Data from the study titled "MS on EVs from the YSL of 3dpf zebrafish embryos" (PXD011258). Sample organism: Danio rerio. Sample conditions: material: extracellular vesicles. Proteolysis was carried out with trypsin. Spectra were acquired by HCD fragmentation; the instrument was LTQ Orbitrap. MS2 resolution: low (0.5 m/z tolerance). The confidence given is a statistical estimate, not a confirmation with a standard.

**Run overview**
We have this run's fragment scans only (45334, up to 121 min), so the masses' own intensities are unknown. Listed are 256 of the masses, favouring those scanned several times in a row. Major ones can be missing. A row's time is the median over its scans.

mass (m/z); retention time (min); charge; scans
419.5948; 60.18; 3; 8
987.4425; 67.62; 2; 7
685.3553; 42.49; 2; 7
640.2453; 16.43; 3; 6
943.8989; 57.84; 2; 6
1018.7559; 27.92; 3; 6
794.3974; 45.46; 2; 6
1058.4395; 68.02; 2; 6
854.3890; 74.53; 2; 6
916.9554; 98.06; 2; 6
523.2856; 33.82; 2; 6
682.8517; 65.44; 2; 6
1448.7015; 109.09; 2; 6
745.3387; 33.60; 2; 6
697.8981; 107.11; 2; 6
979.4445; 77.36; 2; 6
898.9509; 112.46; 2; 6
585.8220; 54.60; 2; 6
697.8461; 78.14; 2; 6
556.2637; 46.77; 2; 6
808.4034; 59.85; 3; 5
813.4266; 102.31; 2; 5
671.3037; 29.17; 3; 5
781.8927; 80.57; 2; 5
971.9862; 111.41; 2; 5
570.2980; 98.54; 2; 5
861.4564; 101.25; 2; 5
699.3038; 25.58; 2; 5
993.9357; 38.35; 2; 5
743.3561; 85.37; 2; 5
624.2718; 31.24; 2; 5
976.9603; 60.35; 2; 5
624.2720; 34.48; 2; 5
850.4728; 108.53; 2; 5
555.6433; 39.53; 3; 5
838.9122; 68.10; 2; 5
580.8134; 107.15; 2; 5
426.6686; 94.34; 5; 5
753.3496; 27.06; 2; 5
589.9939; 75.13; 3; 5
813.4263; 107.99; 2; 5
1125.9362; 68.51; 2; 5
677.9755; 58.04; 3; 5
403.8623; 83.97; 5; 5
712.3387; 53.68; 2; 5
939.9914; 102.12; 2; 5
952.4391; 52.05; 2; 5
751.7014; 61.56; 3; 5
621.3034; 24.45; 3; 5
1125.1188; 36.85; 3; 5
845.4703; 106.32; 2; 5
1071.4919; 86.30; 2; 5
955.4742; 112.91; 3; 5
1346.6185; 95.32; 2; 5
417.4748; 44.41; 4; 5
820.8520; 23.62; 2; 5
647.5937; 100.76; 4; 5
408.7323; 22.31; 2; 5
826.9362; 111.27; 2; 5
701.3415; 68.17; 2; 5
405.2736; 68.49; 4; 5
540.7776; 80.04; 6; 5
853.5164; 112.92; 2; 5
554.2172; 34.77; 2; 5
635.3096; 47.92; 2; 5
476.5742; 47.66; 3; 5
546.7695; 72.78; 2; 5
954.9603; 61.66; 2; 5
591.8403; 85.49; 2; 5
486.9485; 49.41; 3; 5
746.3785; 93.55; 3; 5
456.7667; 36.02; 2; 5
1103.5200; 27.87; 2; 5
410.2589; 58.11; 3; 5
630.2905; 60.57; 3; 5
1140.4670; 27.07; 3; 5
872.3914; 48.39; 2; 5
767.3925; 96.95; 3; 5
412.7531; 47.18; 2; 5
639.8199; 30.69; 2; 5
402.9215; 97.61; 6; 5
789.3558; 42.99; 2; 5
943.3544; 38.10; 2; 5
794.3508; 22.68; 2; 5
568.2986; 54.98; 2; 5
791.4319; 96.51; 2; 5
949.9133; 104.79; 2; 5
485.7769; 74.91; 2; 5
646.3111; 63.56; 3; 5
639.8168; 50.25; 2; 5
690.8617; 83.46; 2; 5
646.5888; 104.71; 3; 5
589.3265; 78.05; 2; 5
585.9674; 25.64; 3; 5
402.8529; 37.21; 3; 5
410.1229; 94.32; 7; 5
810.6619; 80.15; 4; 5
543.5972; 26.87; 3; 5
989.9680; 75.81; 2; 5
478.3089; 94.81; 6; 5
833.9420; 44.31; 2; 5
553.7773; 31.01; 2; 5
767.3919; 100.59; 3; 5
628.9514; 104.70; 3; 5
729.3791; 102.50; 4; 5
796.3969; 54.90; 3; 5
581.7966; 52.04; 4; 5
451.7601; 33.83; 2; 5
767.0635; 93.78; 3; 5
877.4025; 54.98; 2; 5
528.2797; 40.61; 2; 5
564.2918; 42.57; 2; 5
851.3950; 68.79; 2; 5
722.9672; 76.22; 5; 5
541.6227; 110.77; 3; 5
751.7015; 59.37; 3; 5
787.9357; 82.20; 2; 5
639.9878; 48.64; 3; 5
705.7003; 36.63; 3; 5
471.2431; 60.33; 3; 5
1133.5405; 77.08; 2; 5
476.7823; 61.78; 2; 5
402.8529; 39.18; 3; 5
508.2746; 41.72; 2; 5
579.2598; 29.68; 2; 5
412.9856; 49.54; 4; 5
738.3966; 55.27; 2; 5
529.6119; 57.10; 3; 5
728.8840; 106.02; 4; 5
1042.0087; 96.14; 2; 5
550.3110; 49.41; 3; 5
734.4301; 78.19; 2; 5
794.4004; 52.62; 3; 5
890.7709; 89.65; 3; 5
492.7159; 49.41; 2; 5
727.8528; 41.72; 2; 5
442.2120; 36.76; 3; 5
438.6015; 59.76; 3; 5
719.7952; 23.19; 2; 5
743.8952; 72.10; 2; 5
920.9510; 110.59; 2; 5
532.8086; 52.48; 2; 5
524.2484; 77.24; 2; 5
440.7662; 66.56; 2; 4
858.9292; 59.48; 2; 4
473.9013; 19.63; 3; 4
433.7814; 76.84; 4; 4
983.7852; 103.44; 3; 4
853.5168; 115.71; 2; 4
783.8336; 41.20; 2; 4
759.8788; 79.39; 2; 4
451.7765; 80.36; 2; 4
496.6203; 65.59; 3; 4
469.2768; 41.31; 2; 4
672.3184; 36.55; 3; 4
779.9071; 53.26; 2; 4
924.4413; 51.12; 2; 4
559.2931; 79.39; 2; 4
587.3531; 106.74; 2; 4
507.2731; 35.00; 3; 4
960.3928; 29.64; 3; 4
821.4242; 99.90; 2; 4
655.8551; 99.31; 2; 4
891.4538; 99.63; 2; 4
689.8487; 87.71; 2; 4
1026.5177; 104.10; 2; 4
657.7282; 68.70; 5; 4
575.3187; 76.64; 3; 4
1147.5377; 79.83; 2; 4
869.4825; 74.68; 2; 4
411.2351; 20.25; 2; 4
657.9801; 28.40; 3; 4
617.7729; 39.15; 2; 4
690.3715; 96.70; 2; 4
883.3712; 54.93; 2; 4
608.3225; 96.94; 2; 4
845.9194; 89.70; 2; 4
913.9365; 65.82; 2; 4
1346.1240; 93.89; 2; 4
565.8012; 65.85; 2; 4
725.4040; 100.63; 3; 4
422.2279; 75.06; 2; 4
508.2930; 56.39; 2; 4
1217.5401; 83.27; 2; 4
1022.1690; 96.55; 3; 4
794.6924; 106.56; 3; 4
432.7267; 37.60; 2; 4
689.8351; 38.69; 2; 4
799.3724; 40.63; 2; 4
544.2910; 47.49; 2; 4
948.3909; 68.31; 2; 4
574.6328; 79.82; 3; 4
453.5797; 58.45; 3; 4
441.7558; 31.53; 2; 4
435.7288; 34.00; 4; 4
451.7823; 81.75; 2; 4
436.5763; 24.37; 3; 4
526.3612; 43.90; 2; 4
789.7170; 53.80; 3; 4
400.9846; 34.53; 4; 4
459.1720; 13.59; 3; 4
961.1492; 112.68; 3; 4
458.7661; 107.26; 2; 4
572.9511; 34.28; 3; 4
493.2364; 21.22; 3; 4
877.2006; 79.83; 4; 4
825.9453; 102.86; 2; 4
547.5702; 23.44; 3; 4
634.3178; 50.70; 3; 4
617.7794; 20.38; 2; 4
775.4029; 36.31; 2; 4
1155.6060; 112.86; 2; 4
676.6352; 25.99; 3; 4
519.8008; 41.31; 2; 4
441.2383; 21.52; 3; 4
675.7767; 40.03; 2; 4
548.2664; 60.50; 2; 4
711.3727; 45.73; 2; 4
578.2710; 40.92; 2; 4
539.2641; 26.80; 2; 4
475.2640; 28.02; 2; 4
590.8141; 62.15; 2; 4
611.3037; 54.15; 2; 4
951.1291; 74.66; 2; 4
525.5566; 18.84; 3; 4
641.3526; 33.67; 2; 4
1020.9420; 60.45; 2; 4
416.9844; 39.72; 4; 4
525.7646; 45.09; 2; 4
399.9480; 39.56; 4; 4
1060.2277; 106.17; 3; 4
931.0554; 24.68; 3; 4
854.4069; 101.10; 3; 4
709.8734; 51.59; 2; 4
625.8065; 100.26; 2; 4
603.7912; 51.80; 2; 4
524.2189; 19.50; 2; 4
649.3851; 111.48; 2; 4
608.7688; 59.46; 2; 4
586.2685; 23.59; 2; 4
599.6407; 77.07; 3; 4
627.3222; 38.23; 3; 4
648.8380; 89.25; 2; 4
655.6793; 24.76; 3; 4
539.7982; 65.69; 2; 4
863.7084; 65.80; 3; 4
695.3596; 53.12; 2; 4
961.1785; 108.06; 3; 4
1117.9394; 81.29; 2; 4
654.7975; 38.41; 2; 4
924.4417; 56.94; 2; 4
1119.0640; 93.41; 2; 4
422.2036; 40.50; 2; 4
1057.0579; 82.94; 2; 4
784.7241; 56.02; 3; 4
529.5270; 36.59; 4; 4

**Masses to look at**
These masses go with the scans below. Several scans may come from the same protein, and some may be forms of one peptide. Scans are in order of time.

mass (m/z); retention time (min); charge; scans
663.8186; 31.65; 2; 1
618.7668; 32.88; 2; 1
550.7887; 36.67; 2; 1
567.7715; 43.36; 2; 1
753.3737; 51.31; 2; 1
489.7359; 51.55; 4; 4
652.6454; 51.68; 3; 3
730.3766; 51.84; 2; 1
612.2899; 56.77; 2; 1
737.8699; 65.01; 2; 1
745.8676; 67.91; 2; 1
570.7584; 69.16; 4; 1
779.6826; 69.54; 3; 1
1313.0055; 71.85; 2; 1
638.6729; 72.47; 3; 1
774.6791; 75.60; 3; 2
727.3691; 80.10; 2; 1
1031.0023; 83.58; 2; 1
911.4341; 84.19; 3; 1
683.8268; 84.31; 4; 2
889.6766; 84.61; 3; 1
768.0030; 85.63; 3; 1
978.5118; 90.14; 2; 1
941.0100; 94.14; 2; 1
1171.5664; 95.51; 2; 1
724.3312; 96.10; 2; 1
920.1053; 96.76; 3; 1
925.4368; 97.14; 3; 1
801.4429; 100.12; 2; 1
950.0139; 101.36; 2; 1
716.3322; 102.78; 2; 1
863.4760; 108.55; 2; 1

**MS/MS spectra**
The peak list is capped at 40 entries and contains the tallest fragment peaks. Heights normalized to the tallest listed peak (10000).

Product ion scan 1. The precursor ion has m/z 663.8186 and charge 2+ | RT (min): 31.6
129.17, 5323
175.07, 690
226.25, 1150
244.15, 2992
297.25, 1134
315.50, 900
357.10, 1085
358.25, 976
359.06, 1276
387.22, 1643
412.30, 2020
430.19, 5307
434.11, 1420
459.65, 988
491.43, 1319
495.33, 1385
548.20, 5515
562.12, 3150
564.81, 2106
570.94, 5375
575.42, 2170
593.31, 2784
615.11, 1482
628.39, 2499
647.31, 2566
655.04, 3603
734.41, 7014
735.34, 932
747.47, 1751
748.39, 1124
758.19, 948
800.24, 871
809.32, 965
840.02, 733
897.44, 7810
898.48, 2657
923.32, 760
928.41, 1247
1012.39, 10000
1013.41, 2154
Peak labels:
y1 +R	175.07
y5	548.20
y6 +V	647.31
y7 +S	734.41
y8 +Y	897.44
y9 +D	1012.39
y10++ +K	570.94
y11++ +D	628.39
b4	430.19
b5 +Y	593.31
y2-H2O	244.15
b3-H2O	297.25
b4-H2O	412.30
a9	923.32
parent-H2O++	655.04
y7 isotope	735.34
y8 isotope	898.48
y9 isotope	1013.41
Shortlist:
#1 ADKDYSVTANSR	confident, 99%
Source protein: L-lactate dehydrogenase B-A chain (ldhba, Q9PVK4)

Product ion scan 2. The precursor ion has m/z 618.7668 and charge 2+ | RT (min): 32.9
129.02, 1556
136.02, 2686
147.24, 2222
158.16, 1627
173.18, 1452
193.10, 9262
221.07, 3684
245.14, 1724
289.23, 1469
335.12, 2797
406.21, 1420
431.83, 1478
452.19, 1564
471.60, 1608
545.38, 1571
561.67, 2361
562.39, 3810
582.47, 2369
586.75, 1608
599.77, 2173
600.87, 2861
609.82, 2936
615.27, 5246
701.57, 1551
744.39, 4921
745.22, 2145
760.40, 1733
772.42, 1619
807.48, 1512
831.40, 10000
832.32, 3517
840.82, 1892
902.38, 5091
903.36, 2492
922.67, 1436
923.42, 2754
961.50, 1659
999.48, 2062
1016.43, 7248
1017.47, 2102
Peak labels:
y2 +NR	289.23
y3 +Y	452.19
y4 +Y	615.27
y5 +E	744.39
y6 +S	831.40
y7 +A	902.38
y8 +N	1016.43
b2 +GY	221.07
b3 +N	335.12
b4 +A	406.21
y1-NH3	158.16
a2	193.10
parent-H2O++	609.82
imm Y	136.02
y5 isotope	745.22
y6 isotope	832.32
y7 isotope	903.36
y8 isotope	1017.47
Shortlist:
#1 GYNASEYYNR	confident, 99%
Source protein: Alpha-1,4 glucan phosphorylase (pygma, Q503C7)

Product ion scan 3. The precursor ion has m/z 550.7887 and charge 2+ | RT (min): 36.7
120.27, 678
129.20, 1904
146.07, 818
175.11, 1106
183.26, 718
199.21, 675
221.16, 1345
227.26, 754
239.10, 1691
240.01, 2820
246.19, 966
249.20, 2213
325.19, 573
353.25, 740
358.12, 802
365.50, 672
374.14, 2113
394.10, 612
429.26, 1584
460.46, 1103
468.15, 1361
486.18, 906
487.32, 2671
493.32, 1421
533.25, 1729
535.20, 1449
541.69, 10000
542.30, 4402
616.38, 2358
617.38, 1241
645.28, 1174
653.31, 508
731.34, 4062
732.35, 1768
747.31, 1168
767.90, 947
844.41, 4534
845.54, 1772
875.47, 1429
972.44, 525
Peak labels:
y1 +R	175.11
y2 +A	246.19
y3 +Q	374.14
y4 +L	487.32
y5 +E	616.38
y6 +D	731.34
y7 +L	844.41
y8 +Q	972.44
b2-H2O	239.10
b2-NH3	240.01
b3-NH3	353.25
b4-NH3	468.15
parent-H2O++	541.69
y5 isotope	617.38
y6 isotope	732.35
y7 isotope	845.54
Shortlist:
#1 QQLDELQAR	confident, 99%
Source protein: glucuronosyltransferase (ugt1b7, D3XD69)

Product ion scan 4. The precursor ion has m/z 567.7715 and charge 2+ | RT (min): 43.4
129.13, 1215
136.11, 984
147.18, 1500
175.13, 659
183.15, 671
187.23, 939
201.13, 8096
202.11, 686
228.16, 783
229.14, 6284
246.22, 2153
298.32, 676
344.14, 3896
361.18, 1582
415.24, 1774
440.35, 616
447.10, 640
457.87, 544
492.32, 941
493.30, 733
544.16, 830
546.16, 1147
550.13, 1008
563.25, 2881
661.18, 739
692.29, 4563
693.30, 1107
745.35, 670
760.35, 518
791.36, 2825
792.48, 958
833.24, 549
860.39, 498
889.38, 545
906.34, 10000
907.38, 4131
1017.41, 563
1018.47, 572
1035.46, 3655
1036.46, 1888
Peak labels:
y1 +K	147.18
y2 +V	246.22
y3 +D	361.18
y4 +M	492.32
y5 +A	563.25
y6 +E	692.29
y7 +V	791.36
y8 +D	906.34
y9 +E	1035.46
b2 +VE	229.14
b3 +D	344.14
y1-H2O	129.13
y2-H2O	228.16
y5-NH3	546.16
y9-H2O	1017.41
y9-NH3	1018.47
a2	201.13
a4	415.24
y6 isotope	693.30
y7 isotope	792.48
y8 isotope	907.38
y9 isotope	1036.46
Shortlist:
#1 VEDVEAMDVK	confident, 99%
Source protein: Alpha-1,4 glucan phosphorylase (pygma, Q503C7)

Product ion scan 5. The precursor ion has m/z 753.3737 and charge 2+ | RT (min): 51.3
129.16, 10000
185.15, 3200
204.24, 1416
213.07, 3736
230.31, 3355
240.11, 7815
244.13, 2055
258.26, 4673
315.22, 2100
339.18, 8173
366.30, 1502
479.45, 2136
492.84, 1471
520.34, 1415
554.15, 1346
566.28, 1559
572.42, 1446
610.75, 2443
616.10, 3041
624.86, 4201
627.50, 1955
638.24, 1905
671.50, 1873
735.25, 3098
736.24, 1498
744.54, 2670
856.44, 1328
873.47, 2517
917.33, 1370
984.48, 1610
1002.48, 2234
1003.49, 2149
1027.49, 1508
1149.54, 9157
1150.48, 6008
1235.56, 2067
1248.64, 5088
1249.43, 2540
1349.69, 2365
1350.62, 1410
Peak labels:
y2 +GK	204.24
y4 +FQ	479.45
y7 +QEH	873.47
y8 +E	1002.48
y9 +F	1149.54
y10 +V	1248.64
y10++	624.86
y11 +T	1349.69
b2 +[Carbamidomethyl]-VT	258.26
b8	1027.49
y3-NH3	315.22
y7-NH3	856.44
y8-H2O	984.48
y8-H2O++	492.84
y9-H2O++	566.28
b2-H2O	240.11
b3-H2O	339.18
a1	129.16
a2	230.31
parent-H2O++	744.54
y9 isotope	1150.48
y11 isotope	1350.62
Shortlist:
#1 [Carbamidomethyl]-VTVFEQEHFQGK	possible, 55%
#2 something else	possible, 45%
Source protein: Crystallin, beta A1, like 1 (cryba1l1, A0A8M1N5I8), if the peptide is right

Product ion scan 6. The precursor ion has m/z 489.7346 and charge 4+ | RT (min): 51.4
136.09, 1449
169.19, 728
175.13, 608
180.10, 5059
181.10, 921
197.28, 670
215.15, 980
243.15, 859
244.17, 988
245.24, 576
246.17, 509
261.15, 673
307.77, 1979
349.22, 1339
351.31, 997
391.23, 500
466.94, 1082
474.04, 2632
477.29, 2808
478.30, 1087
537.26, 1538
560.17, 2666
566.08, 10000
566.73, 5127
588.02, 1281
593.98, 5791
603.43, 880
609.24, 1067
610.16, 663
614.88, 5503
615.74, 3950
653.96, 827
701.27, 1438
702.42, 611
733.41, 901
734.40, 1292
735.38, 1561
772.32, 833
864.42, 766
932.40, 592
Peak labels:
y3 +SSR	349.22
y4 +Q	477.29
y5++ +H	307.77
y6 +S	701.27
y6++	351.31
y7 +A	772.32
y8 +C[Carbamidomethyl]	932.40
y8++	466.94
y13+++	537.26
y15+++ +M[Oxidation]S	614.88
b2 +LM[Oxidation]	261.15
b2-H2O	243.15
y14+++ or b14+++	566.08
imm Y	136.09
y4 isotope	478.30
y6 isotope	702.42
Shortlist:
#1 LM[Oxidation]SFRPIYC[Carbamidomethyl]ASHQSSR	confident, 99%
Source protein: Crystallin, beta A1, like 1 (cryba1l1, A0A8M1N5I8)

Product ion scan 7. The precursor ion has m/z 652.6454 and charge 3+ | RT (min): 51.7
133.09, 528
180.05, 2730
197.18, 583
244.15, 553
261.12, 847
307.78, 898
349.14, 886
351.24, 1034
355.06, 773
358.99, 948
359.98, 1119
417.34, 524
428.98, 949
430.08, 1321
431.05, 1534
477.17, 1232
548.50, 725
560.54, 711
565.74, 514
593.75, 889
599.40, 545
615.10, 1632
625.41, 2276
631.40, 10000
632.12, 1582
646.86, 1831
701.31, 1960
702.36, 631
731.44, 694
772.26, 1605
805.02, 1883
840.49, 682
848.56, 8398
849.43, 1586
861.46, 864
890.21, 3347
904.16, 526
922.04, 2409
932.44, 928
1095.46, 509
The same neutral mass as scan 6, at another charge and at about the same time. Recurring here: that scan's y3, y4, y5++, y6, y6++, y7, y8 and y15+++.
Peak labels:
y3 +SSR	349.14
y4 +Q	477.17
y5++ +H	307.78
y6 +S	701.31
y6++	351.24
y7 +A	772.26
y8 +C[Carbamidomethyl]	932.44
y9 +Y	1095.46
y9++	548.50
y13++	805.02
y14++ +S	848.56
y15++ +M[Oxidation]	922.04
y15+++	615.10
b2 +LM[Oxidation]	261.12
b7	861.46
y2-H2O	244.15
parent-H2O+++	646.86
y6 isotope	702.36
Shortlist:
#1 LM[Oxidation]SFRPIYC[Carbamidomethyl]ASHQSSR	confident, 99%
Source protein: Crystallin, beta A1, like 1 (cryba1l1, A0A8M1N5I8)

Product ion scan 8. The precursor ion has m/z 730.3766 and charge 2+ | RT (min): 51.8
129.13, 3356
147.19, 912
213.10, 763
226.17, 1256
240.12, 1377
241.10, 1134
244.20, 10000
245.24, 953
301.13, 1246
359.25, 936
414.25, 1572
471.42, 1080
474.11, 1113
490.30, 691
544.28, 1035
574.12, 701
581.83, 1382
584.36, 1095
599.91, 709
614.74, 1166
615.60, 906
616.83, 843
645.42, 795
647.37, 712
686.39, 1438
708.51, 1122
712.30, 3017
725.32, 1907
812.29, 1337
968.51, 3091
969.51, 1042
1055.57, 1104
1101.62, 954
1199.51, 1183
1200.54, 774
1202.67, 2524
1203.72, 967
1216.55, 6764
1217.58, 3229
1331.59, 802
Peak labels:
y1 +K	147.19
y2 +P	244.20
y3 +D	359.25
y9	968.51
y10 +S	1055.57
y11 +F	1202.67
y12 +E	1331.59
b10	1101.62
b11 +D	1216.55
y1-H2O	129.13
y2-H2O	226.17
b2-H2O	240.12
b11-NH3	1199.51
b11-H2O++	599.91
y4 or b4-H2O	474.11
b11-NH3 isotope	1200.54
y11 isotope	1203.72
b11 isotope	1217.58
Shortlist:
#1 KEFSPAVNLDDPK	confident, 99%
Source protein: Lipase maturation factor (lmf2b, F1Q4Q4)

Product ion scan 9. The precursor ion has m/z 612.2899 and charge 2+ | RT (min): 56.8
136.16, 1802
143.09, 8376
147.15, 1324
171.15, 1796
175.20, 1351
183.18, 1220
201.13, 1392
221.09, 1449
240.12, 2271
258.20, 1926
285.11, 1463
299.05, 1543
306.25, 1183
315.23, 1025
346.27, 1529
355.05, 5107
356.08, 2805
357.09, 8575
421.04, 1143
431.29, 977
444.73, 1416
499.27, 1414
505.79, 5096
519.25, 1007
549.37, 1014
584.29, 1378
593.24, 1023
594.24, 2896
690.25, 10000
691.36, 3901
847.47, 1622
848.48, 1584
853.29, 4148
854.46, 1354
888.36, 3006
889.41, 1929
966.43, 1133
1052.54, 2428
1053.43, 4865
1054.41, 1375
Peak labels:
y1 +R	175.20
y3 +MD	421.04
y5 +GD	593.24
y6 +P	690.25
y7 +Y	853.29
y8 +L	966.43
y9 +S	1053.43
b2 +VA	171.15
b3 +S	258.20
y4-NH3	519.25
b3-H2O	240.12
a2	143.09
imm Y	136.16
y6 isotope	691.36
y7 isotope	854.46
y9 isotope	1054.41
Shortlist:
#1 VASLYPGDMDR	confident, 99%
Source protein: Alpha-1,4 glucan phosphorylase (pygma, Q503C7)

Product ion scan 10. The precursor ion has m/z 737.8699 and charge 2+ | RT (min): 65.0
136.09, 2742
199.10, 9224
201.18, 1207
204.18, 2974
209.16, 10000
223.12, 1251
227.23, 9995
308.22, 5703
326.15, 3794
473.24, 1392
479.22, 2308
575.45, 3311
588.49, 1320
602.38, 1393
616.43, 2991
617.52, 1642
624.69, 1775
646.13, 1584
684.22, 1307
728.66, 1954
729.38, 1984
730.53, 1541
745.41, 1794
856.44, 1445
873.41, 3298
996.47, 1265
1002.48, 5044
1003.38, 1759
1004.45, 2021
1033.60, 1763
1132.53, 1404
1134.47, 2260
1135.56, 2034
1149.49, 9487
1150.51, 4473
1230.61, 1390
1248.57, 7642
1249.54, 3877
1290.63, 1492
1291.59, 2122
Peak labels:
y2 +GK	204.18
y4 +FQ	479.22
y5 +H	616.43
y6 +E	745.41
y7 +Q	873.41
y8 +E	1002.48
y9 +F	1149.49
y9++	575.45
y10 +V	1248.57
y10++	624.69
b2 +[Delta:H(2)C(2)]-VT	227.23
b3 +V	326.15
b4 +F	473.24
b5 +E	602.38
b8 +QEH	996.47
y7-NH3	856.44
y9-NH3	1132.53
y10-H2O	1230.61
b2-H2O	209.16
b3-H2O	308.22
a2	199.10
y8 isotope	1003.38
y9 isotope	1150.51
y10 isotope	1249.54
Shortlist:
#1 [Delta:H(2)C(2)]-VTVFEQEHFQGK	probable, 90%
Source protein: Crystallin, beta A1, like 1 (cryba1l1, A0A8M1N5I8)

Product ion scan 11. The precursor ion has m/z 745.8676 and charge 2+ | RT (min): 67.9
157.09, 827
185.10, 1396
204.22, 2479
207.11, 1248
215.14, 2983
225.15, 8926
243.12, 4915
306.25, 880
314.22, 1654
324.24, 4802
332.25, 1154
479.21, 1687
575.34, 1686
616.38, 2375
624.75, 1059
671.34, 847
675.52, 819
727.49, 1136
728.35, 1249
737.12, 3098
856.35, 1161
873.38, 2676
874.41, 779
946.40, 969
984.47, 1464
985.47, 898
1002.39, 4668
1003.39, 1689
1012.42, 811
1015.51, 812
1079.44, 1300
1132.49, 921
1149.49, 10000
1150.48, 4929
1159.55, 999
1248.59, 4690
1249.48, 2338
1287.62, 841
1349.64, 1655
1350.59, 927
Against scan 10, the neutral mass is about 16.00 Da heavier. The peaks in common include that scan's y4, y5, y7, y8, y9, y9++, y10 and y10++. Shifted by that mass: scan 10's b2 to 243.12, b8 to 1012.42.
Peak labels:
y2 +GK	204.22
y3 +Q	332.25
y4 +F	479.21
y5 +H	616.38
y7 +QE	873.38
y8 +E	1002.39
y9 +F	1149.49
y9++	575.34
y10 +V	1248.59
y10++	624.75
y11 +T	1349.64
y11++	675.52
b2 +[Acetyl]-VT	243.12
b8	1012.42
b9 +F	1159.55
b10 +Q	1287.62
y7-NH3	856.35
y9-NH3	1132.49
b2-H2O	225.15
b3-H2O	324.24
a2	215.14
a3	314.22
b6-H2O or y6-NH3	728.35
y8-H2O or a8	984.47
parent-H2O++	737.12
y7 isotope	874.41
y8 isotope	1003.39
y9 isotope	1150.48
y10 isotope	1249.48
y11 isotope	1350.59
Shortlist:
#1 [Acetyl]-VTVFEQEHFQGK	likely, 80%
#2 something else	unlikely, 20%
Source protein: Crystallin, beta A1, like 1 (cryba1l1, A0A8M1N5I8), if the peptide is right

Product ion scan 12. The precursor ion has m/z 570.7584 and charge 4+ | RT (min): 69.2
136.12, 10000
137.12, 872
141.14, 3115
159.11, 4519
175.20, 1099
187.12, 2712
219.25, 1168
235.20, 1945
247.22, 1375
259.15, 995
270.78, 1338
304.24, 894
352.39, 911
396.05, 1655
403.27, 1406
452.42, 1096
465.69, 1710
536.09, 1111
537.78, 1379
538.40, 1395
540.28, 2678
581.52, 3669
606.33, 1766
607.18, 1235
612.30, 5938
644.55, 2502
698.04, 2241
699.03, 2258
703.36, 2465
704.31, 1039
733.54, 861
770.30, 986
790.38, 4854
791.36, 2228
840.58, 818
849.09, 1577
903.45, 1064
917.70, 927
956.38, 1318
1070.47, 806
Peak labels:
y1 +R	175.20
y2 +E	304.24
y3 +V	403.27
y4 +H	540.28
y4++	270.78
y5 +Y	703.36
y5++	352.39
y6 +S	790.38
y7 +L	903.45
y7++	452.42
y9++ +GN	537.78
y10++ +S	581.52
y14++	849.09
y15++ +H	917.70
y15+++	612.30
y16+++ +P	644.55
b2 +GE	187.12
b6	770.30
b8 +DA	956.38
imm Y	136.12
imm W	159.11
y5 isotope	704.31
y6 isotope	791.36
Shortlist:
#1 GEYPHWDAYSGNLSYHVER	confident, 99%
Source protein: Crystallin, beta A1, like 1 (cryba1l1, A0A8M1N5I8)

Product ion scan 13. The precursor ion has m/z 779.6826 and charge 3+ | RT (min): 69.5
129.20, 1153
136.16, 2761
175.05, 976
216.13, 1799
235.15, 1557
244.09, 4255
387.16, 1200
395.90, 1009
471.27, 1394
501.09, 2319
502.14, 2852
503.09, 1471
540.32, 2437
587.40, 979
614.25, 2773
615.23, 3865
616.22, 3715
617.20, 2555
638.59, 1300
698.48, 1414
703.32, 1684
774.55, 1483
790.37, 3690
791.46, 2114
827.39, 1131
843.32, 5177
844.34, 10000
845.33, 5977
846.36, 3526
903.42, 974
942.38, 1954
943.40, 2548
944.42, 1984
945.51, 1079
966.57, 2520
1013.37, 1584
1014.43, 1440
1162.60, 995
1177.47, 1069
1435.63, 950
Relative to scan 12, this peptide measures about 57.02 Da heavier. Shared peaks include that scan's y1, y4, y5, y6 and y7. Shifted by that mass: scan 12's b2 to 244.09, b6 to 827.39, b8 to 1013.37.
Peak labels:
y1 +R	175.05
y4 +HVE	540.32
y5 +Y	703.32
y6 +S	790.37
y6++	395.90
y7 +L	903.42
y12++	698.48
b2 +[Carbamidomethyl]-GE	244.09
b6	827.39
b7 +D	942.38
b8 +A	1013.37
b13++	774.55
a2	216.13
imm Y	136.16
y6 isotope	791.46
Shortlist:
#1 [Carbamidomethyl]-GEYPHWDAYSGNLSYHVER	likely, 65%
#2 GE[Carbamidomethyl]YPHWDAYSGNLSYHVER	unlikely, 5%
#3 something else	unlikely, 30%
Positional isomers that this scan does not fully resolve.
Source protein: Crystallin, beta A1, like 1 (cryba1l1, A0A8M1N5I8), if the peptide is right

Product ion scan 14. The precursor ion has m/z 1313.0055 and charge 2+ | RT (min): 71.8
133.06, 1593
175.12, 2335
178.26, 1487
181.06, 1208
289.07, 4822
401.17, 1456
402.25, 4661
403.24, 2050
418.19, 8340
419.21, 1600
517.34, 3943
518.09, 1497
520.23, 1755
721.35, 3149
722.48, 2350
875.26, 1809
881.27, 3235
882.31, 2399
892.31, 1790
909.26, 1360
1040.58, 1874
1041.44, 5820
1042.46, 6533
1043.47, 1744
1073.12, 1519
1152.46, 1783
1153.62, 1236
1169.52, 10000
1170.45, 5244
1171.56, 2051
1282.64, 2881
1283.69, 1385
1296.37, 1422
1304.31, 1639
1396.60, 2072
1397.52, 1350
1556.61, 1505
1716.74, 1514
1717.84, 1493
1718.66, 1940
Peak labels:
y1 +R	175.12
y3 +NI	402.25
y4 +D	517.34
y6 +GF	721.35
y7 +C[Carbamidomethyl]	881.27
y8 +C[Carbamidomethyl]	1041.44
y9 +Q	1169.52
y10 +I	1282.64
y11 +N	1396.60
y12 +C[Carbamidomethyl]	1556.61
y13 +C[Carbamidomethyl]	1716.74
b2 +C[Carbamidomethyl]Q	289.07
b3 +E	418.19
b7	909.26
y9-NH3	1152.46
b3-NH3	401.17
b7-NH3	892.31
a1	133.06
parent-H2O++	1304.31
b3 isotope	419.21
y9-NH3 isotope	1153.62
y9 isotope	1170.45
y10 isotope	1283.69
y11 isotope	1397.52
y13 isotope	1717.84
Shortlist:
#1 C[Carbamidomethyl]QEFTNEC[Carbamidomethyl]C[Carbamidomethyl]NIQC[Carbamidomethyl]C[Carbamidomethyl]GFDNIR	confident, 99%
Source protein: Crystallin, beta A1, like 1 (cryba1l1, A0A8M1N5I8)

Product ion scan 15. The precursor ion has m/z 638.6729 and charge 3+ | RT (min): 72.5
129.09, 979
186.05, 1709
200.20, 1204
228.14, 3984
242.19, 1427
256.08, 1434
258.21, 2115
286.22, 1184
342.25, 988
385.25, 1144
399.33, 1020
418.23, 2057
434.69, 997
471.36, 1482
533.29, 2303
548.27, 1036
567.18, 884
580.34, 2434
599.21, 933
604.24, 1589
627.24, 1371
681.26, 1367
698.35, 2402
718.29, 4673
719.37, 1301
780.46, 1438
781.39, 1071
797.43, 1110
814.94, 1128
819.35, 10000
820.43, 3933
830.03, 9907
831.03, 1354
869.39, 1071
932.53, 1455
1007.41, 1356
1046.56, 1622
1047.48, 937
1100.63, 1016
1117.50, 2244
Peak labels:
y4	418.23
y5 +D	533.29
y6 +A	604.24
y7 +N	718.29
y8 +T	819.35
y9 +I	932.53
y10 +N	1046.56
y11 +A	1117.50
b2 +VQ	228.14
b3 +N	342.25
b6 +ATL	627.24
b7 +A	698.35
b8 +V	797.43
b8++	399.33
b9++ +A	434.69
b11++ +NI	548.27
b7-NH3	681.26
b8-NH3	780.46
a2	200.20
y7 isotope	719.37
y8 isotope	820.43
y10 isotope	1047.48
Shortlist:
#1 VQNATLAVANITNADAATR	confident, 99%
Source protein: Stomatin (stom, A0A0R4IGK4)

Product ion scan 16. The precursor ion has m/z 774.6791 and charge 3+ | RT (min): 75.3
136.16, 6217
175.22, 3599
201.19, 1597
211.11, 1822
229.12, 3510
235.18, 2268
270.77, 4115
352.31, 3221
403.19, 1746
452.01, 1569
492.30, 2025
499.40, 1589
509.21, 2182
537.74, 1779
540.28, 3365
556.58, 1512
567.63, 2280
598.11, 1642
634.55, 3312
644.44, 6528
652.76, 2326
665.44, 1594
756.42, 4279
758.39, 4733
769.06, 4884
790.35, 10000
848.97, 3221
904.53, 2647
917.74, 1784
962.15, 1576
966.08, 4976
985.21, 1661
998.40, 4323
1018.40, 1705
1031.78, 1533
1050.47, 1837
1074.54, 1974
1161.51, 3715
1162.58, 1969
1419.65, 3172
Compared with scan 12, the neutral mass is about 42.01 Da heavier. Recurring here: scan 12's y3, y4, y4++, y5++, y6, y9++, y14++ and y15++. Shifted by that mass: that scan's b2 to 229.12, b8 to 998.40.
Peak labels:
y1 +R	175.22
y3 +VE	403.19
y4 +H	540.28
y4++	270.77
y5++ +Y	352.31
y6 +S	790.35
y8++ +NL	509.21
y9 +G	1074.54
y9++	537.74
y14++	848.97
y15++ +H	917.74
y16++ +P	966.08
b2 +[Acetyl]-GE	229.12
b8	998.40
b12	1419.65
b2-H2O	211.11
a2	201.19
y16+++ or b11-H2O++	644.44
b9 or y10	1161.51
parent-H2O+++	769.06
imm Y	136.16
Shortlist:
#1 [Acetyl]-GEYPHWDAYSGNLSYHVER	probable, 85%
#2 something else	unlikely, 15%
Source protein: Crystallin, beta A1, like 1 (cryba1l1, A0A8M1N5I8)

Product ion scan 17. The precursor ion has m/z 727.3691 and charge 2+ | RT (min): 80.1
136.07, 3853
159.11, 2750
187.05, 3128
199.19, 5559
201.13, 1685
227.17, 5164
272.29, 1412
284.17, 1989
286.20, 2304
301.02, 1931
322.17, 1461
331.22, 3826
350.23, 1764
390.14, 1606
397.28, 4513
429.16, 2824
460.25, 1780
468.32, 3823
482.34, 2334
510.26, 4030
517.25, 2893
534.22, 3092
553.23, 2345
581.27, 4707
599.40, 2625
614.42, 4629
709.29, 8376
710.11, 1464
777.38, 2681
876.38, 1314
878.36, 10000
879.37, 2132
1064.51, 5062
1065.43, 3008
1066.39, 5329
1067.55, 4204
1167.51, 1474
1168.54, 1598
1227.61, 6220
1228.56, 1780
Peak labels:
y7	777.38
y8 +T	878.36
y9 +W	1064.51
y10 +Y	1227.61
y10++	614.42
b2 +LI	227.17
b3 +Y	390.14
a2	199.19
imm Y	136.07
imm W	159.11
y8 isotope	879.37
y9 isotope	1065.43
y10 isotope	1228.56
Shortlist:
#1 LIYWTTEDVASR	probable, 90%
Source protein: glucuronosyltransferase (ugt1b7, D3XD69)

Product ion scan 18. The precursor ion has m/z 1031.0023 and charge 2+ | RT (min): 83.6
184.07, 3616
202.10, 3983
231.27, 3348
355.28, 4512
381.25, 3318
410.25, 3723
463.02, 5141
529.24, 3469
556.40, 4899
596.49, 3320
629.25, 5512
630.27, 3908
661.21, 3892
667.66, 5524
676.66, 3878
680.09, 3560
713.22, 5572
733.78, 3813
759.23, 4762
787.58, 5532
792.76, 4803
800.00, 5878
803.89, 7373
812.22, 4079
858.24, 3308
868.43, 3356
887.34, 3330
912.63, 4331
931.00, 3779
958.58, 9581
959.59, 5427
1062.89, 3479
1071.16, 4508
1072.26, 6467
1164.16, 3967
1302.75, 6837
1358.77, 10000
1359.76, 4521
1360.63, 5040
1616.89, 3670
Peak labels:
y8	958.58
y12	1358.77
y12++	680.09
b2 +NS	202.10
b2-H2O	184.07
y8 isotope	959.59
y12 isotope	1359.76
Shortlist:
#1 NSEDQEGTEIDTIQLQLK	probable, 90%
Source protein: DNA-directed RNA polymerases I and III subunit RPAC1 (polr1c, Q6PHE7)

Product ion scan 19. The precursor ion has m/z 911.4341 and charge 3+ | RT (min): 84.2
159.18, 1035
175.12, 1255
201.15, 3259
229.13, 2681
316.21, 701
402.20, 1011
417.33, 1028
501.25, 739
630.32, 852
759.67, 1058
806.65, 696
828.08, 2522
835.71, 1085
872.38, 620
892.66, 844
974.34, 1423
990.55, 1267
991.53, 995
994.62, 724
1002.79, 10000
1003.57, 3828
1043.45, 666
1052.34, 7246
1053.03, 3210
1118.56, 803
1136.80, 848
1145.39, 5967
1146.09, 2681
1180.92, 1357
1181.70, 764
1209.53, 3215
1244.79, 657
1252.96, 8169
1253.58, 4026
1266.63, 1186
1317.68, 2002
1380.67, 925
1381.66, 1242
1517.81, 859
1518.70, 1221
Peak labels:
y1 +R	175.12
y3 +LE	417.33
y8	990.55
y9 +Q	1118.56
y11 +DF	1380.67
y12 +H	1517.81
y12++	759.67
y13++ +H	828.08
y14++ +E	892.66
y15++ +Y	974.34
y16++ +G	1002.79
y17++ +V	1052.34
y18++ +W	1145.39
y19++ +A	1180.92
y20++ +G	1209.53
y20+++	806.65
y21++ +S	1252.96
y21+++	835.71
b2 +VE	229.13
b3 +S	316.21
b6 +GAW	630.32
a2	201.15
imm W	159.18
y8 isotope	991.53
Shortlist:
#1 VESGAWVGYEHHDFQGQQFILER	confident, 99%
Source protein: Crystallin, beta A1, like 1 (cryba1l1, A0A8M1N5I8)

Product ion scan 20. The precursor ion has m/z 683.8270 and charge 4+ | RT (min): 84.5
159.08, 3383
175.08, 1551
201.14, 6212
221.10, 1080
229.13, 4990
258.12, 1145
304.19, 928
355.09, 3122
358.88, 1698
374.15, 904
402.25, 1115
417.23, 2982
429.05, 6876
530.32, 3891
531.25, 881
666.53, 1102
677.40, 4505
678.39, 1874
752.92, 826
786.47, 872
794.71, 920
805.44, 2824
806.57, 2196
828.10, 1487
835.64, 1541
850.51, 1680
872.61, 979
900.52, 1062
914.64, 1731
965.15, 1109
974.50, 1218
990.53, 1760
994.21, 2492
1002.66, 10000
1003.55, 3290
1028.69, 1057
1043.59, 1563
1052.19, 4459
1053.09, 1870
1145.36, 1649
The same neutral mass as scan 19, in a different charge state and at about the same time. Recurring here: that scan's y1, y3, y8, y13++, y16++, y17++, y18++ and y21+++.
Peak labels:
y1 +R	175.08
y2 +E	304.19
y3 +L	417.23
y4 +I	530.32
y5 +F	677.40
y6 +Q	805.44
y8 +GQ	990.53
y13++	828.10
y16++ +GYE	1002.66
y17++ +V	1052.19
y18++ +W	1145.36
y21+++ +SGA	835.64
b2 +VE	229.13
b8	786.47
b16++	900.52
b18++ +QQ	1028.69
b4-H2O	355.09
a2	201.14
imm W	159.08
y4 isotope	531.25
y5 isotope	678.39
Shortlist:
#1 VESGAWVGYEHHDFQGQQFILER	confident, 99%
Source protein: Crystallin, beta A1, like 1 (cryba1l1, A0A8M1N5I8)

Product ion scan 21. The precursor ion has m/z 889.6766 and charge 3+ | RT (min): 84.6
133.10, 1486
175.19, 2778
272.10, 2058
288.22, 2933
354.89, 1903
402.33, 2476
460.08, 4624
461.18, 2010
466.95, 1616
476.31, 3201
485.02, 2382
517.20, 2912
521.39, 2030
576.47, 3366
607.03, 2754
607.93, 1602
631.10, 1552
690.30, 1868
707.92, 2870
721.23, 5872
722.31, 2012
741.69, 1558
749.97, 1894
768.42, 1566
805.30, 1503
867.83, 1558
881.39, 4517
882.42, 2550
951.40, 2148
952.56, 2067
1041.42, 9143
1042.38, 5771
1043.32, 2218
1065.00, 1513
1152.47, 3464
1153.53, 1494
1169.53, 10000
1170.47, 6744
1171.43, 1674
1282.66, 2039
Relative to scan 14, the neutral mass is about 42.01 Da heavier. Shared peaks include scan 14's y1, y3, y4, y6, y7, y8, y9 and y10. Moved by the same mass: scan 14's b3 to 460.08, b7 to 951.40.
Peak labels:
y1 +R	175.19
y2 +I	288.22
y3 +N	402.33
y4 +D	517.20
y6 +GF	721.23
y7 +C[Carbamidomethyl]	881.39
y8 +C[Carbamidomethyl]	1041.42
y8++	521.39
y9 +Q	1169.53
y10 +I	1282.66
b3 +[Acetyl]-C[Carbamidomethyl]QE	460.08
b4 +F	607.03
b5++ +T	354.89
b7 +NE	951.40
b7++	476.31
b11++	749.97
y9-NH3	1152.47
b6-NH3 or b12-H2O++	805.30
y6 isotope	722.31
y7 isotope	882.42
y8 isotope	1042.38
y9-NH3 isotope	1153.53
y9 isotope	1170.47
Shortlist:
#1 [Acetyl]-C[Carbamidomethyl]QEFTNEC[Carbamidomethyl]C[Carbamidomethyl]NIQC[Carbamidomethyl]C[Carbamidomethyl]GFDNIR	likely, 65%
#2 something else	unlikely, 35%
Source protein: Crystallin, beta A1, like 1 (cryba1l1, A0A8M1N5I8), if the peptide is right

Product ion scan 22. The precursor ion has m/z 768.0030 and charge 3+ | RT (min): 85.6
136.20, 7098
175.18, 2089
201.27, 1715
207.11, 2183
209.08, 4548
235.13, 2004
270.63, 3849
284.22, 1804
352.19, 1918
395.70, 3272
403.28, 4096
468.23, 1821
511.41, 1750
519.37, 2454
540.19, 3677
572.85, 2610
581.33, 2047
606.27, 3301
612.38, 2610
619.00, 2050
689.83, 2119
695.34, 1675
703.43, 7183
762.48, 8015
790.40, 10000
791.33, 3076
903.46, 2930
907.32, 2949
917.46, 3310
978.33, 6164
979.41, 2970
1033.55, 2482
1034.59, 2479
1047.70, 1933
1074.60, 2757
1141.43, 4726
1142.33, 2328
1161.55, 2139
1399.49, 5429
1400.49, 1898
Relative to scan 12, this peptide measures about 21.98 Da heavier. The peaks in common include scan 12's y4, y4++, y5, y5++, y6, y7, y10++ and y15++. Shifted by that mass: scan 12's b2 to 209.08, b8 to 978.33.
Peak labels:
y1 +R	175.18
y3 +VE	403.28
y4 +H	540.19
y4++	270.63
y5 +Y	703.43
y5++	352.19
y6 +S	790.40
y6++	395.70
y7 +L	903.46
y9 +GN	1074.60
y10 +S	1161.55
y10++	581.33
y15++	917.46
y17++ +YP	1047.70
b2 +GE[Cation:Na]	209.08
b4++ +YP	235.13
b5 +H	606.27
b7 +WD	907.32
b8 +A	978.33
b9 +Y	1141.43
b12 +SGN	1399.49
y12-NH3++ or y12-H2O++	689.83
imm Y	136.20
y6 isotope	791.33
b8 isotope	979.41
b9 isotope	1142.33
b12 isotope	1400.49
Shortlist:
#1 GEYPHWDAYSGNLSYHVER + a sodium ion in place of a proton (+21.982 Da) (site open)	probable, 90%
Source protein: Crystallin, beta A1, like 1 (cryba1l1, A0A8M1N5I8)

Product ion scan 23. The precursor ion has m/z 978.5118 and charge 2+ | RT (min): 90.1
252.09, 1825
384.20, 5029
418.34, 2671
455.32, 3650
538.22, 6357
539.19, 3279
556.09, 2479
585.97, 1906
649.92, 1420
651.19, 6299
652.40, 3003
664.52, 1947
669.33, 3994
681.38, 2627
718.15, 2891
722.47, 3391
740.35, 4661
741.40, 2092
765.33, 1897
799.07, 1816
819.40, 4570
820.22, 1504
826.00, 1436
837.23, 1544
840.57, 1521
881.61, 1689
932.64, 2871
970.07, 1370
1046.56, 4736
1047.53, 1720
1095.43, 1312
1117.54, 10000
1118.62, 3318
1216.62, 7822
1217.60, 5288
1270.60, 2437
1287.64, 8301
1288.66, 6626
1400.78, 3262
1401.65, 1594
Compared with scan 15, the neutral mass is about 42.01 Da heavier. Shared peaks include scan 15's y4, y7, y8, y9, y10 and y11. Moved by the same mass: scan 15's b3 to 384.20, b6 to 669.33, b7 to 740.35.
Peak labels:
y4	418.34
y7 +NAD	718.15
y8 +T	819.40
y9 +I	932.64
y10 +N	1046.56
y11 +A	1117.54
y12 +V	1216.62
y13 +A	1287.64
y14 +L	1400.78
b3 +[Acetyl]-VQN	384.20
b4 +A	455.32
b5 +T	556.09
b6 +L	669.33
b7 +A	740.35
y13-NH3	1270.60
b2-H2O	252.09
b5-H2O	538.22
b7-H2O	722.47
b7 isotope	741.40
y8 isotope	820.22
y10 isotope	1047.53
y11 isotope	1118.62
y12 isotope	1217.60
y13 isotope	1288.66
y14 isotope	1401.65
Shortlist:
#1 [Acetyl]-VQNATLAVANITNADAATR	probable, 90%
Source protein: Stomatin (stom, A0A0R4IGK4)

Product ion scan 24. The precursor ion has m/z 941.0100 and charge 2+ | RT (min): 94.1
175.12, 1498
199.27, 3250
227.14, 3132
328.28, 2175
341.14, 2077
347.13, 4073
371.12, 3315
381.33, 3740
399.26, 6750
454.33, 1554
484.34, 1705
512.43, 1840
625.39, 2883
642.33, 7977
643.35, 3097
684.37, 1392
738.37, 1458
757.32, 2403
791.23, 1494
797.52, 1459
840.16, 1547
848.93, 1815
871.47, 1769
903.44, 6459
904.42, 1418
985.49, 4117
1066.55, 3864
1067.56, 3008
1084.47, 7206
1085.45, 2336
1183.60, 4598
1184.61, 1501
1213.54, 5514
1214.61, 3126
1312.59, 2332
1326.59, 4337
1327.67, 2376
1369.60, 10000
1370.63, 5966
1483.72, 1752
Peak labels:
y1 +R	175.12
y3 +GD	347.13
y6 +PVV	642.33
y7 +D	757.32
y8 +N	871.47
y9 +N	985.49
y10 +V	1084.47
y11 +V	1183.60
y12 +E	1312.59
y13 +G	1369.60
b2 +LI	227.14
b3 +T	328.28
b4 +A	399.26
b5 +I	512.43
b8 +GEV	797.52
y6-NH3	625.39
a2	199.27
a5	484.34
y6 isotope	643.35
y10 isotope	1085.45
y11 isotope	1184.61
y13 isotope	1370.63
Shortlist:
#1 LITAIGEVVNNDPVVGDR	confident, 99%
Source protein: Alpha-1,4 glucan phosphorylase (pygma, Q503C7)

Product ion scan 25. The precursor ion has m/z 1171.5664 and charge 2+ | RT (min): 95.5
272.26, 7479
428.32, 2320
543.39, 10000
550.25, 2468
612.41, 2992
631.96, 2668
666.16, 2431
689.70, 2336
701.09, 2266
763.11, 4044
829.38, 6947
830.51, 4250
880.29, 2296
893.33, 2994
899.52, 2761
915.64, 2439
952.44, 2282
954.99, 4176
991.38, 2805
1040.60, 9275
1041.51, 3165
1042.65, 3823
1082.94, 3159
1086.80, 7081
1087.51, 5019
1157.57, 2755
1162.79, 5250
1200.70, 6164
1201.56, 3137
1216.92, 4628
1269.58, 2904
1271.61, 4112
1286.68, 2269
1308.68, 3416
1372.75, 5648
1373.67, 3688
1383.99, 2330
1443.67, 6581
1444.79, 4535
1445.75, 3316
Peak labels:
y2 +PR	272.26
y7	829.38
y9 +PN	1040.60
y10 +C[Carbamidomethyl]	1200.70
y11 +A	1271.61
y12 +T	1372.75
y13 +A	1443.67
y20++	1086.80
b4	428.32
b9	899.52
b10-H2O	952.44
parent-H2O++	1162.79
y7 isotope	830.51
y9 isotope	1041.51
y10 isotope	1201.56
y12 isotope	1373.67
y13 isotope	1444.79
Shortlist:
#1 GLPC[Carbamidomethyl]GLDSVATAC[Carbamidomethyl]PNPPSYIPR	probable, 90%
Source protein: glucuronosyltransferase (ugt1b7, D3XD69)

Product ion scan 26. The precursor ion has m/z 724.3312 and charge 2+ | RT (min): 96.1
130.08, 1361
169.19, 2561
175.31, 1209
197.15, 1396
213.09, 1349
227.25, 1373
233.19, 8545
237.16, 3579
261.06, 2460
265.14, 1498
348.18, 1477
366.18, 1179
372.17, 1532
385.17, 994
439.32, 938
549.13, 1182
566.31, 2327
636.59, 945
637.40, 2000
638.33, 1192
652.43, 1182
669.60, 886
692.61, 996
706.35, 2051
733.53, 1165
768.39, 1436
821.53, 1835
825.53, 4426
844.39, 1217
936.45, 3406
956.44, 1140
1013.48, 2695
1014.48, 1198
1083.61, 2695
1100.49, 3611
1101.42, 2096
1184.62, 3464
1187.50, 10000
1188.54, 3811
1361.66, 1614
Peak labels:
y1 +R	175.31
y4 +PFF	566.31
y5 +A	637.40
y6 +M	768.39
y6++	385.17
y7 +G	825.53
y8 +M	956.44
y9 +G	1013.48
y10 +S	1100.49
y11 +S	1187.50
b2 +M[Oxidation]I	261.06
b3 +S	348.18
a2	233.19
y9 isotope	1014.48
y10 isotope	1101.42
y11 isotope	1188.54
Shortlist:
#1 M[Oxidation]ISSGMGMAPFFR	confident, 99%
Source protein: Crystallin, beta A1, like 1 (cryba1l1, A0A8M1N5I8)

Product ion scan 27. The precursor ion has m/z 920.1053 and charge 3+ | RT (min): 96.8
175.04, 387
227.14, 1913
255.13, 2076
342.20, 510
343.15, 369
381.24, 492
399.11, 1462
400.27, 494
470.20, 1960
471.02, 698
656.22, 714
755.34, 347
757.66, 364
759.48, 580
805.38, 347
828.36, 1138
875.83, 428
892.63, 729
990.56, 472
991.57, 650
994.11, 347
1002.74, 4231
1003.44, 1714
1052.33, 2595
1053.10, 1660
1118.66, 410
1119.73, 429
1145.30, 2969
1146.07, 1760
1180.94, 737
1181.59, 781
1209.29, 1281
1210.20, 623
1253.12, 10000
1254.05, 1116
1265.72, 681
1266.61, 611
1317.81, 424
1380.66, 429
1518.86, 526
Relative to scan 19, the neutral mass is about 26.01 Da heavier. The peaks in common include scan 19's y12++, y13++, y14++, y16++, y17++, y18++, y19++ and y20++. Moved by the same mass: that scan's b2 to 255.13, b3 to 342.20, b6 to 656.22.
Peak labels:
y1 +R	175.04
y6	805.38
y8 +GQ	990.56
y9 +Q	1118.66
y10 +F	1265.72
y11 +D	1380.66
y12++ +H	759.48
y13++ +H	828.36
y14++ +E	892.63
y16++ +GY	1002.74
y17++ +V	1052.33
y18++ +W	1145.30
y19++ +A	1180.94
y20++ +G	1209.29
b2 +[Delta:H(2)C(2)]-VE	255.13
b3 +S	342.20
b4 +G	399.11
b5 +A	470.20
b6 +W	656.22
b7 +V	755.34
b4-H2O	381.24
b15-H2O++	875.83
a2	227.14
b5 isotope	471.02
y10 isotope	1266.61
Shortlist:
#1 [Delta:H(2)C(2)]-VESGAWVGYEHHDFQGQQFILER	probable, 90%
Source protein: Crystallin, beta A1, like 1 (cryba1l1, A0A8M1N5I8)

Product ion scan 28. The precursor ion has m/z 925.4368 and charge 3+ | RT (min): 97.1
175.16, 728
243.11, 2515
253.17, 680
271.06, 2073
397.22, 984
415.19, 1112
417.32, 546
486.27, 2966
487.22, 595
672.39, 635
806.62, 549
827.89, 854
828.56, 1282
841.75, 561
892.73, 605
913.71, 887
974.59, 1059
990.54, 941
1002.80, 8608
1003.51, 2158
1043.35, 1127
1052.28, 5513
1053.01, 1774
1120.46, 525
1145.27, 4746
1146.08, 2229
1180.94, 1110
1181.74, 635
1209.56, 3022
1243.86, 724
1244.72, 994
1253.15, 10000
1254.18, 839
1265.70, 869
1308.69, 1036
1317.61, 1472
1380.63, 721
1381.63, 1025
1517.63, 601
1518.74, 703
Compared with scan 19, the neutral mass is about 42.01 Da heavier. Shared peaks include scan 19's y12, y13++, y16++, y17++, y18++, y19++, y20++ and y20+++. Shifted by that mass: scan 19's b2 to 271.06, b6 to 672.39.
Peak labels:
y1 +R	175.16
y3 +LE	417.32
y8	990.54
y10 +FQ	1265.70
y11 +D	1380.63
y12 +H	1517.63
y13++ +H	827.89
y16++ +GYE	1002.80
y17++ +V	1052.28
y18++ +W	1145.27
y19++ +A	1180.94
y20++ +G	1209.56
y20+++	806.62
b2 +[Acetyl]-VE	271.06
b4 +SG	415.19
b5 +A	486.27
b6 +W	672.39
b10	1120.46
b2-H2O	253.17
b4-H2O	397.22
a2	243.11
y17-H2O++ or y17-NH3++	1043.35
b5 isotope	487.22
y12 isotope	1518.74
Shortlist:
#1 [Acetyl]-VESGAWVGYEHHDFQGQQFILER	probable, 90%
Source protein: Crystallin, beta A1, like 1 (cryba1l1, A0A8M1N5I8)

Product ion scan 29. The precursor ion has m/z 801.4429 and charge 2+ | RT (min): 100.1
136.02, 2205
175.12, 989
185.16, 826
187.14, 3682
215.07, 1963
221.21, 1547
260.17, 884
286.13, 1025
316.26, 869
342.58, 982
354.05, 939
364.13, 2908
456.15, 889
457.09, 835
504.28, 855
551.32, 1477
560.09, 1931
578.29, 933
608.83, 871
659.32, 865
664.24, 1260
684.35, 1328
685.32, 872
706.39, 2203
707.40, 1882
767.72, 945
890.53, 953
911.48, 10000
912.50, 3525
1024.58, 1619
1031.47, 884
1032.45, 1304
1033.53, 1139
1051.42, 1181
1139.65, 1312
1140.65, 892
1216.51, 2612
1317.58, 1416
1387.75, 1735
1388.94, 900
Peak labels:
y8	911.48
y8++	456.15
y9 +I	1024.58
y10 +D	1139.65
y12 +TF	1387.75
b2 +TI	215.07
b3 +T	316.26
b5 +FD	578.29
a2	187.14
y8 isotope	912.50
y10 isotope	1140.65
y12 isotope	1388.94
Shortlist:
#1 TITFDIPPQEVLTK	probable, 90%
Source protein: Stomatin (stom, A0A0R4IGK4)

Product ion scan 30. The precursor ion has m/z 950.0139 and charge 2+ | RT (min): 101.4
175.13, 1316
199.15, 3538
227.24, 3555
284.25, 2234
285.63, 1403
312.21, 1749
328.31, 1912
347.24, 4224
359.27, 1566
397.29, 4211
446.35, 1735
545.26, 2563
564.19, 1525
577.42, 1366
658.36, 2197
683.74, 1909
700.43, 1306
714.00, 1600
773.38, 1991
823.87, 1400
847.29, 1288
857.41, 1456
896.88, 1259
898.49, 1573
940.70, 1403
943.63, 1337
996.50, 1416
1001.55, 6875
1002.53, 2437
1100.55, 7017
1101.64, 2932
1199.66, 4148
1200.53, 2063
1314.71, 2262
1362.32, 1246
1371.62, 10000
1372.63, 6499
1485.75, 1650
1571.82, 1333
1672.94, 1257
Peak labels:
y1 +R	175.13
y3 +GD	347.24
y4 +V	446.35
y5 +V	545.26
y6 +I	658.36
y7 +D	773.38
y9 +NN	1001.55
y10 +V	1100.55
y11 +V	1199.66
y12 +D	1314.71
y13 +G	1371.62
y15 +SI	1571.82
y16 +T	1672.94
b2 +LI	227.24
b3 +T	328.31
b7	700.43
b9 +VV	898.49
b4-H2O	397.29
a2	199.15
y9 isotope	1002.53
y10 isotope	1101.64
y11 isotope	1200.53
y13 isotope	1372.63
Shortlist:
#1 LITSIGDVVNNDIVVGDR	confident, 99%
Source protein: a variant or close relative of Alpha-1,4 glucan phosphorylase (pygma, Q503C7)

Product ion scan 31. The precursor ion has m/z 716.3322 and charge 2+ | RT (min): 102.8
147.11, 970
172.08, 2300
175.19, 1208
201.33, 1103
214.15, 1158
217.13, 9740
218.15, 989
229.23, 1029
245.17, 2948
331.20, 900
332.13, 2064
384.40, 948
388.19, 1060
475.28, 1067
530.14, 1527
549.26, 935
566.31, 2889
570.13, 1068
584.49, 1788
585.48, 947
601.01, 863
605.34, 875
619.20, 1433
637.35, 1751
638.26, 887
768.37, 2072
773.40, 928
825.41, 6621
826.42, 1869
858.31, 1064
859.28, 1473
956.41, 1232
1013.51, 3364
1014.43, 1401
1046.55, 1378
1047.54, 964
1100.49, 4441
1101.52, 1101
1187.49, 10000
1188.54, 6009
Relative to scan 26, this peptide measures about 16.00 Da lighter. Recurring here: that scan's y4, y5, y6, y7, y8, y9, y10 and y11. Moved by the same mass: that scan's b2 to 245.17, b3 to 332.13.
Peak labels:
y1 +R	175.19
y4 +PFF	566.31
y5 +A	637.35
y6 +M	768.37
y7 +G	825.41
y8 +M	956.41
y9 +G	1013.51
y10 +S	1100.49
y11 +S	1187.49
b2 +MI	245.17
b3 +S	332.13
y4-NH3	549.26
a2	217.13
y5 isotope	638.26
y7 isotope	826.42
y9 isotope	1014.43
y10 isotope	1101.52
y11 isotope	1188.54
Shortlist:
#1 MISSGMGMAPFFR	confident, 99%
Source protein: Crystallin, beta A1, like 1 (cryba1l1, A0A8M1N5I8)

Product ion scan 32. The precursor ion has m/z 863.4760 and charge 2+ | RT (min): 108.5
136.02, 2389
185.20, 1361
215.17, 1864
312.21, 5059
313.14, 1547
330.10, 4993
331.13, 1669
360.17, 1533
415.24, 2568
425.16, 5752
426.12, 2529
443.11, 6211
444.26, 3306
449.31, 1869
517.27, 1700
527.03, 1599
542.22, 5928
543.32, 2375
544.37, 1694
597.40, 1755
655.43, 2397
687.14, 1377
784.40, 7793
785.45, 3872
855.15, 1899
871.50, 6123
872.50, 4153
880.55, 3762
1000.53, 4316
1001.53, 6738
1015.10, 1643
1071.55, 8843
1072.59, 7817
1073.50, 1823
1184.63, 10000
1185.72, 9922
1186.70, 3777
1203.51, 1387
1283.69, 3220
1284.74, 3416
Peak labels:
y7	784.40
y8 +S	871.50
y9 +E	1000.53
y10 +A	1071.55
y11 +I	1184.63
y12 +V	1283.69
b3 +[Acetyl]-EAS	330.10
b4 +L	443.11
b5 +V	542.22
b6 +I	655.43
b4-H2O	425.16
a2	215.17
a4	415.24
b5 isotope	543.32
y7 isotope	785.45
y8 isotope	872.50
Shortlist:
#1 [Acetyl]-EASLVIAESPSALQLR	probable, 85%
#2 something else	unlikely, 15%
Source protein: Stomatin (stom, A0A0R4IGK4)

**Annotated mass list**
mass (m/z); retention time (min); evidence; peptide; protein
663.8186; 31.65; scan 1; ADKDYSVTANSR; ldhba
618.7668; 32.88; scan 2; GYNASEYYNR; pygma
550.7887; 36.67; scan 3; QQLDELQAR; ugt1b7
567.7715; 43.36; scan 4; VEDVEAMDVK; pygma
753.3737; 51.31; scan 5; [Carbamidomethyl]-VTVFEQEHFQGK (uncertain); cryba1l1, if the peptide is right
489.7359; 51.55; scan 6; LM[Oxidation]SFRPIYC[Carbamidomethyl]ASHQSSR; cryba1l1
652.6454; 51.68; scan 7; LM[Oxidation]SFRPIYC[Carbamidomethyl]ASHQSSR; cryba1l1
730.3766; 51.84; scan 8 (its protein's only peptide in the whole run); KEFSPAVNLDDPK; lmf2b (rests on one peptide)
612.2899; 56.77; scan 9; VASLYPGDMDR; pygma
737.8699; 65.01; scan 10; [Delta:H(2)C(2)]-VTVFEQEHFQGK; cryba1l1
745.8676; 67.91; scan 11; [Acetyl]-VTVFEQEHFQGK (uncertain); cryba1l1, if the peptide is right
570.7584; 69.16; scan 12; GEYPHWDAYSGNLSYHVER; cryba1l1
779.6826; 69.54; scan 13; [Carbamidomethyl]-GEYPHWDAYSGNLSYHVER (uncertain); cryba1l1, if the peptide is right
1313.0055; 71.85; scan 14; C[Carbamidomethyl]QEFTNEC[Carbamidomethyl]C[Carbamidomethyl]NIQC[Carbamidomethyl]C[Carbamidomethyl]GFDNIR; cryba1l1
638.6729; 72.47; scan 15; VQNATLAVANITNADAATR; stom
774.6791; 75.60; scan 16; [Acetyl]-GEYPHWDAYSGNLSYHVER; cryba1l1
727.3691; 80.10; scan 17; LIYWTTEDVASR; ugt1b7
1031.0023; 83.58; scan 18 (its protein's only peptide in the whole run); NSEDQEGTEIDTIQLQLK; polr1c (rests on one peptide)
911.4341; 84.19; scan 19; VESGAWVGYEHHDFQGQQFILER; cryba1l1
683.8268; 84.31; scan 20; VESGAWVGYEHHDFQGQQFILER; cryba1l1
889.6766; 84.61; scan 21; [Acetyl]-C[Carbamidomethyl]QEFTNEC[Carbamidomethyl]C[Carbamidomethyl]NIQC[Carbamidomethyl]C[Carbamidomethyl]GFDNIR (uncertain); cryba1l1, if the peptide is right
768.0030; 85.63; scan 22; GEYPHWDAYSGNLSYHVER + a sodium ion in place of a proton (+21.982 Da) (site open); cryba1l1
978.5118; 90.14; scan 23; [Acetyl]-VQNATLAVANITNADAATR; stom
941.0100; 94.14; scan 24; LITAIGEVVNNDPVVGDR; pygma
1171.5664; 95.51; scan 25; GLPC[Carbamidomethyl]GLDSVATAC[Carbamidomethyl]PNPPSYIPR; ugt1b7
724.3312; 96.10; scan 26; M[Oxidation]ISSGMGMAPFFR; cryba1l1
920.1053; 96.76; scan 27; [Delta:H(2)C(2)]-VESGAWVGYEHHDFQGQQFILER; cryba1l1
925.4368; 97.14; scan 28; [Acetyl]-VESGAWVGYEHHDFQGQQFILER; cryba1l1
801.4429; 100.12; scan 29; TITFDIPPQEVLTK; stom
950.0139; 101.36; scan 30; LITSIGDVVNNDIVVGDR; a variant or close relative of pygma
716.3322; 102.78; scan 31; MISSGMGMAPFFR; cryba1l1
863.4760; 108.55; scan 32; [Acetyl]-EASLVIAESPSALQLR; stom

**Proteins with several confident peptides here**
- Scans 2, 4, 9, 24 and 30: 5 peptides of Alpha-1,4 glucan phosphorylase (pygma, Q503C7) or of its close relatives.
- Scans 3, 17 and 25: 3 peptides of glucuronosyltransferase (ugt1b7, D3XD69). These scans cover residues 100-108, 189-210 and 240-251 of its 542 residues.
- Scans 6, 7, 10, 12, 14, 16, 19, 20, 22, 26, 27, 28 and 31: 6 peptides of Crystallin, beta A1, like 1 (cryba1l1, A0A8M1N5I8). These scans cover residues 13-57 and 61-118 of its 208 residues. Scans 5, 11, 13 and 21 may belong here too.
- Scans 15, 23, 29 and 32: 3 peptides of Stomatin (stom, A0A0R4IGK4). These scans cover residues 121-134, 149-167 and 259-274 of its 305 residues.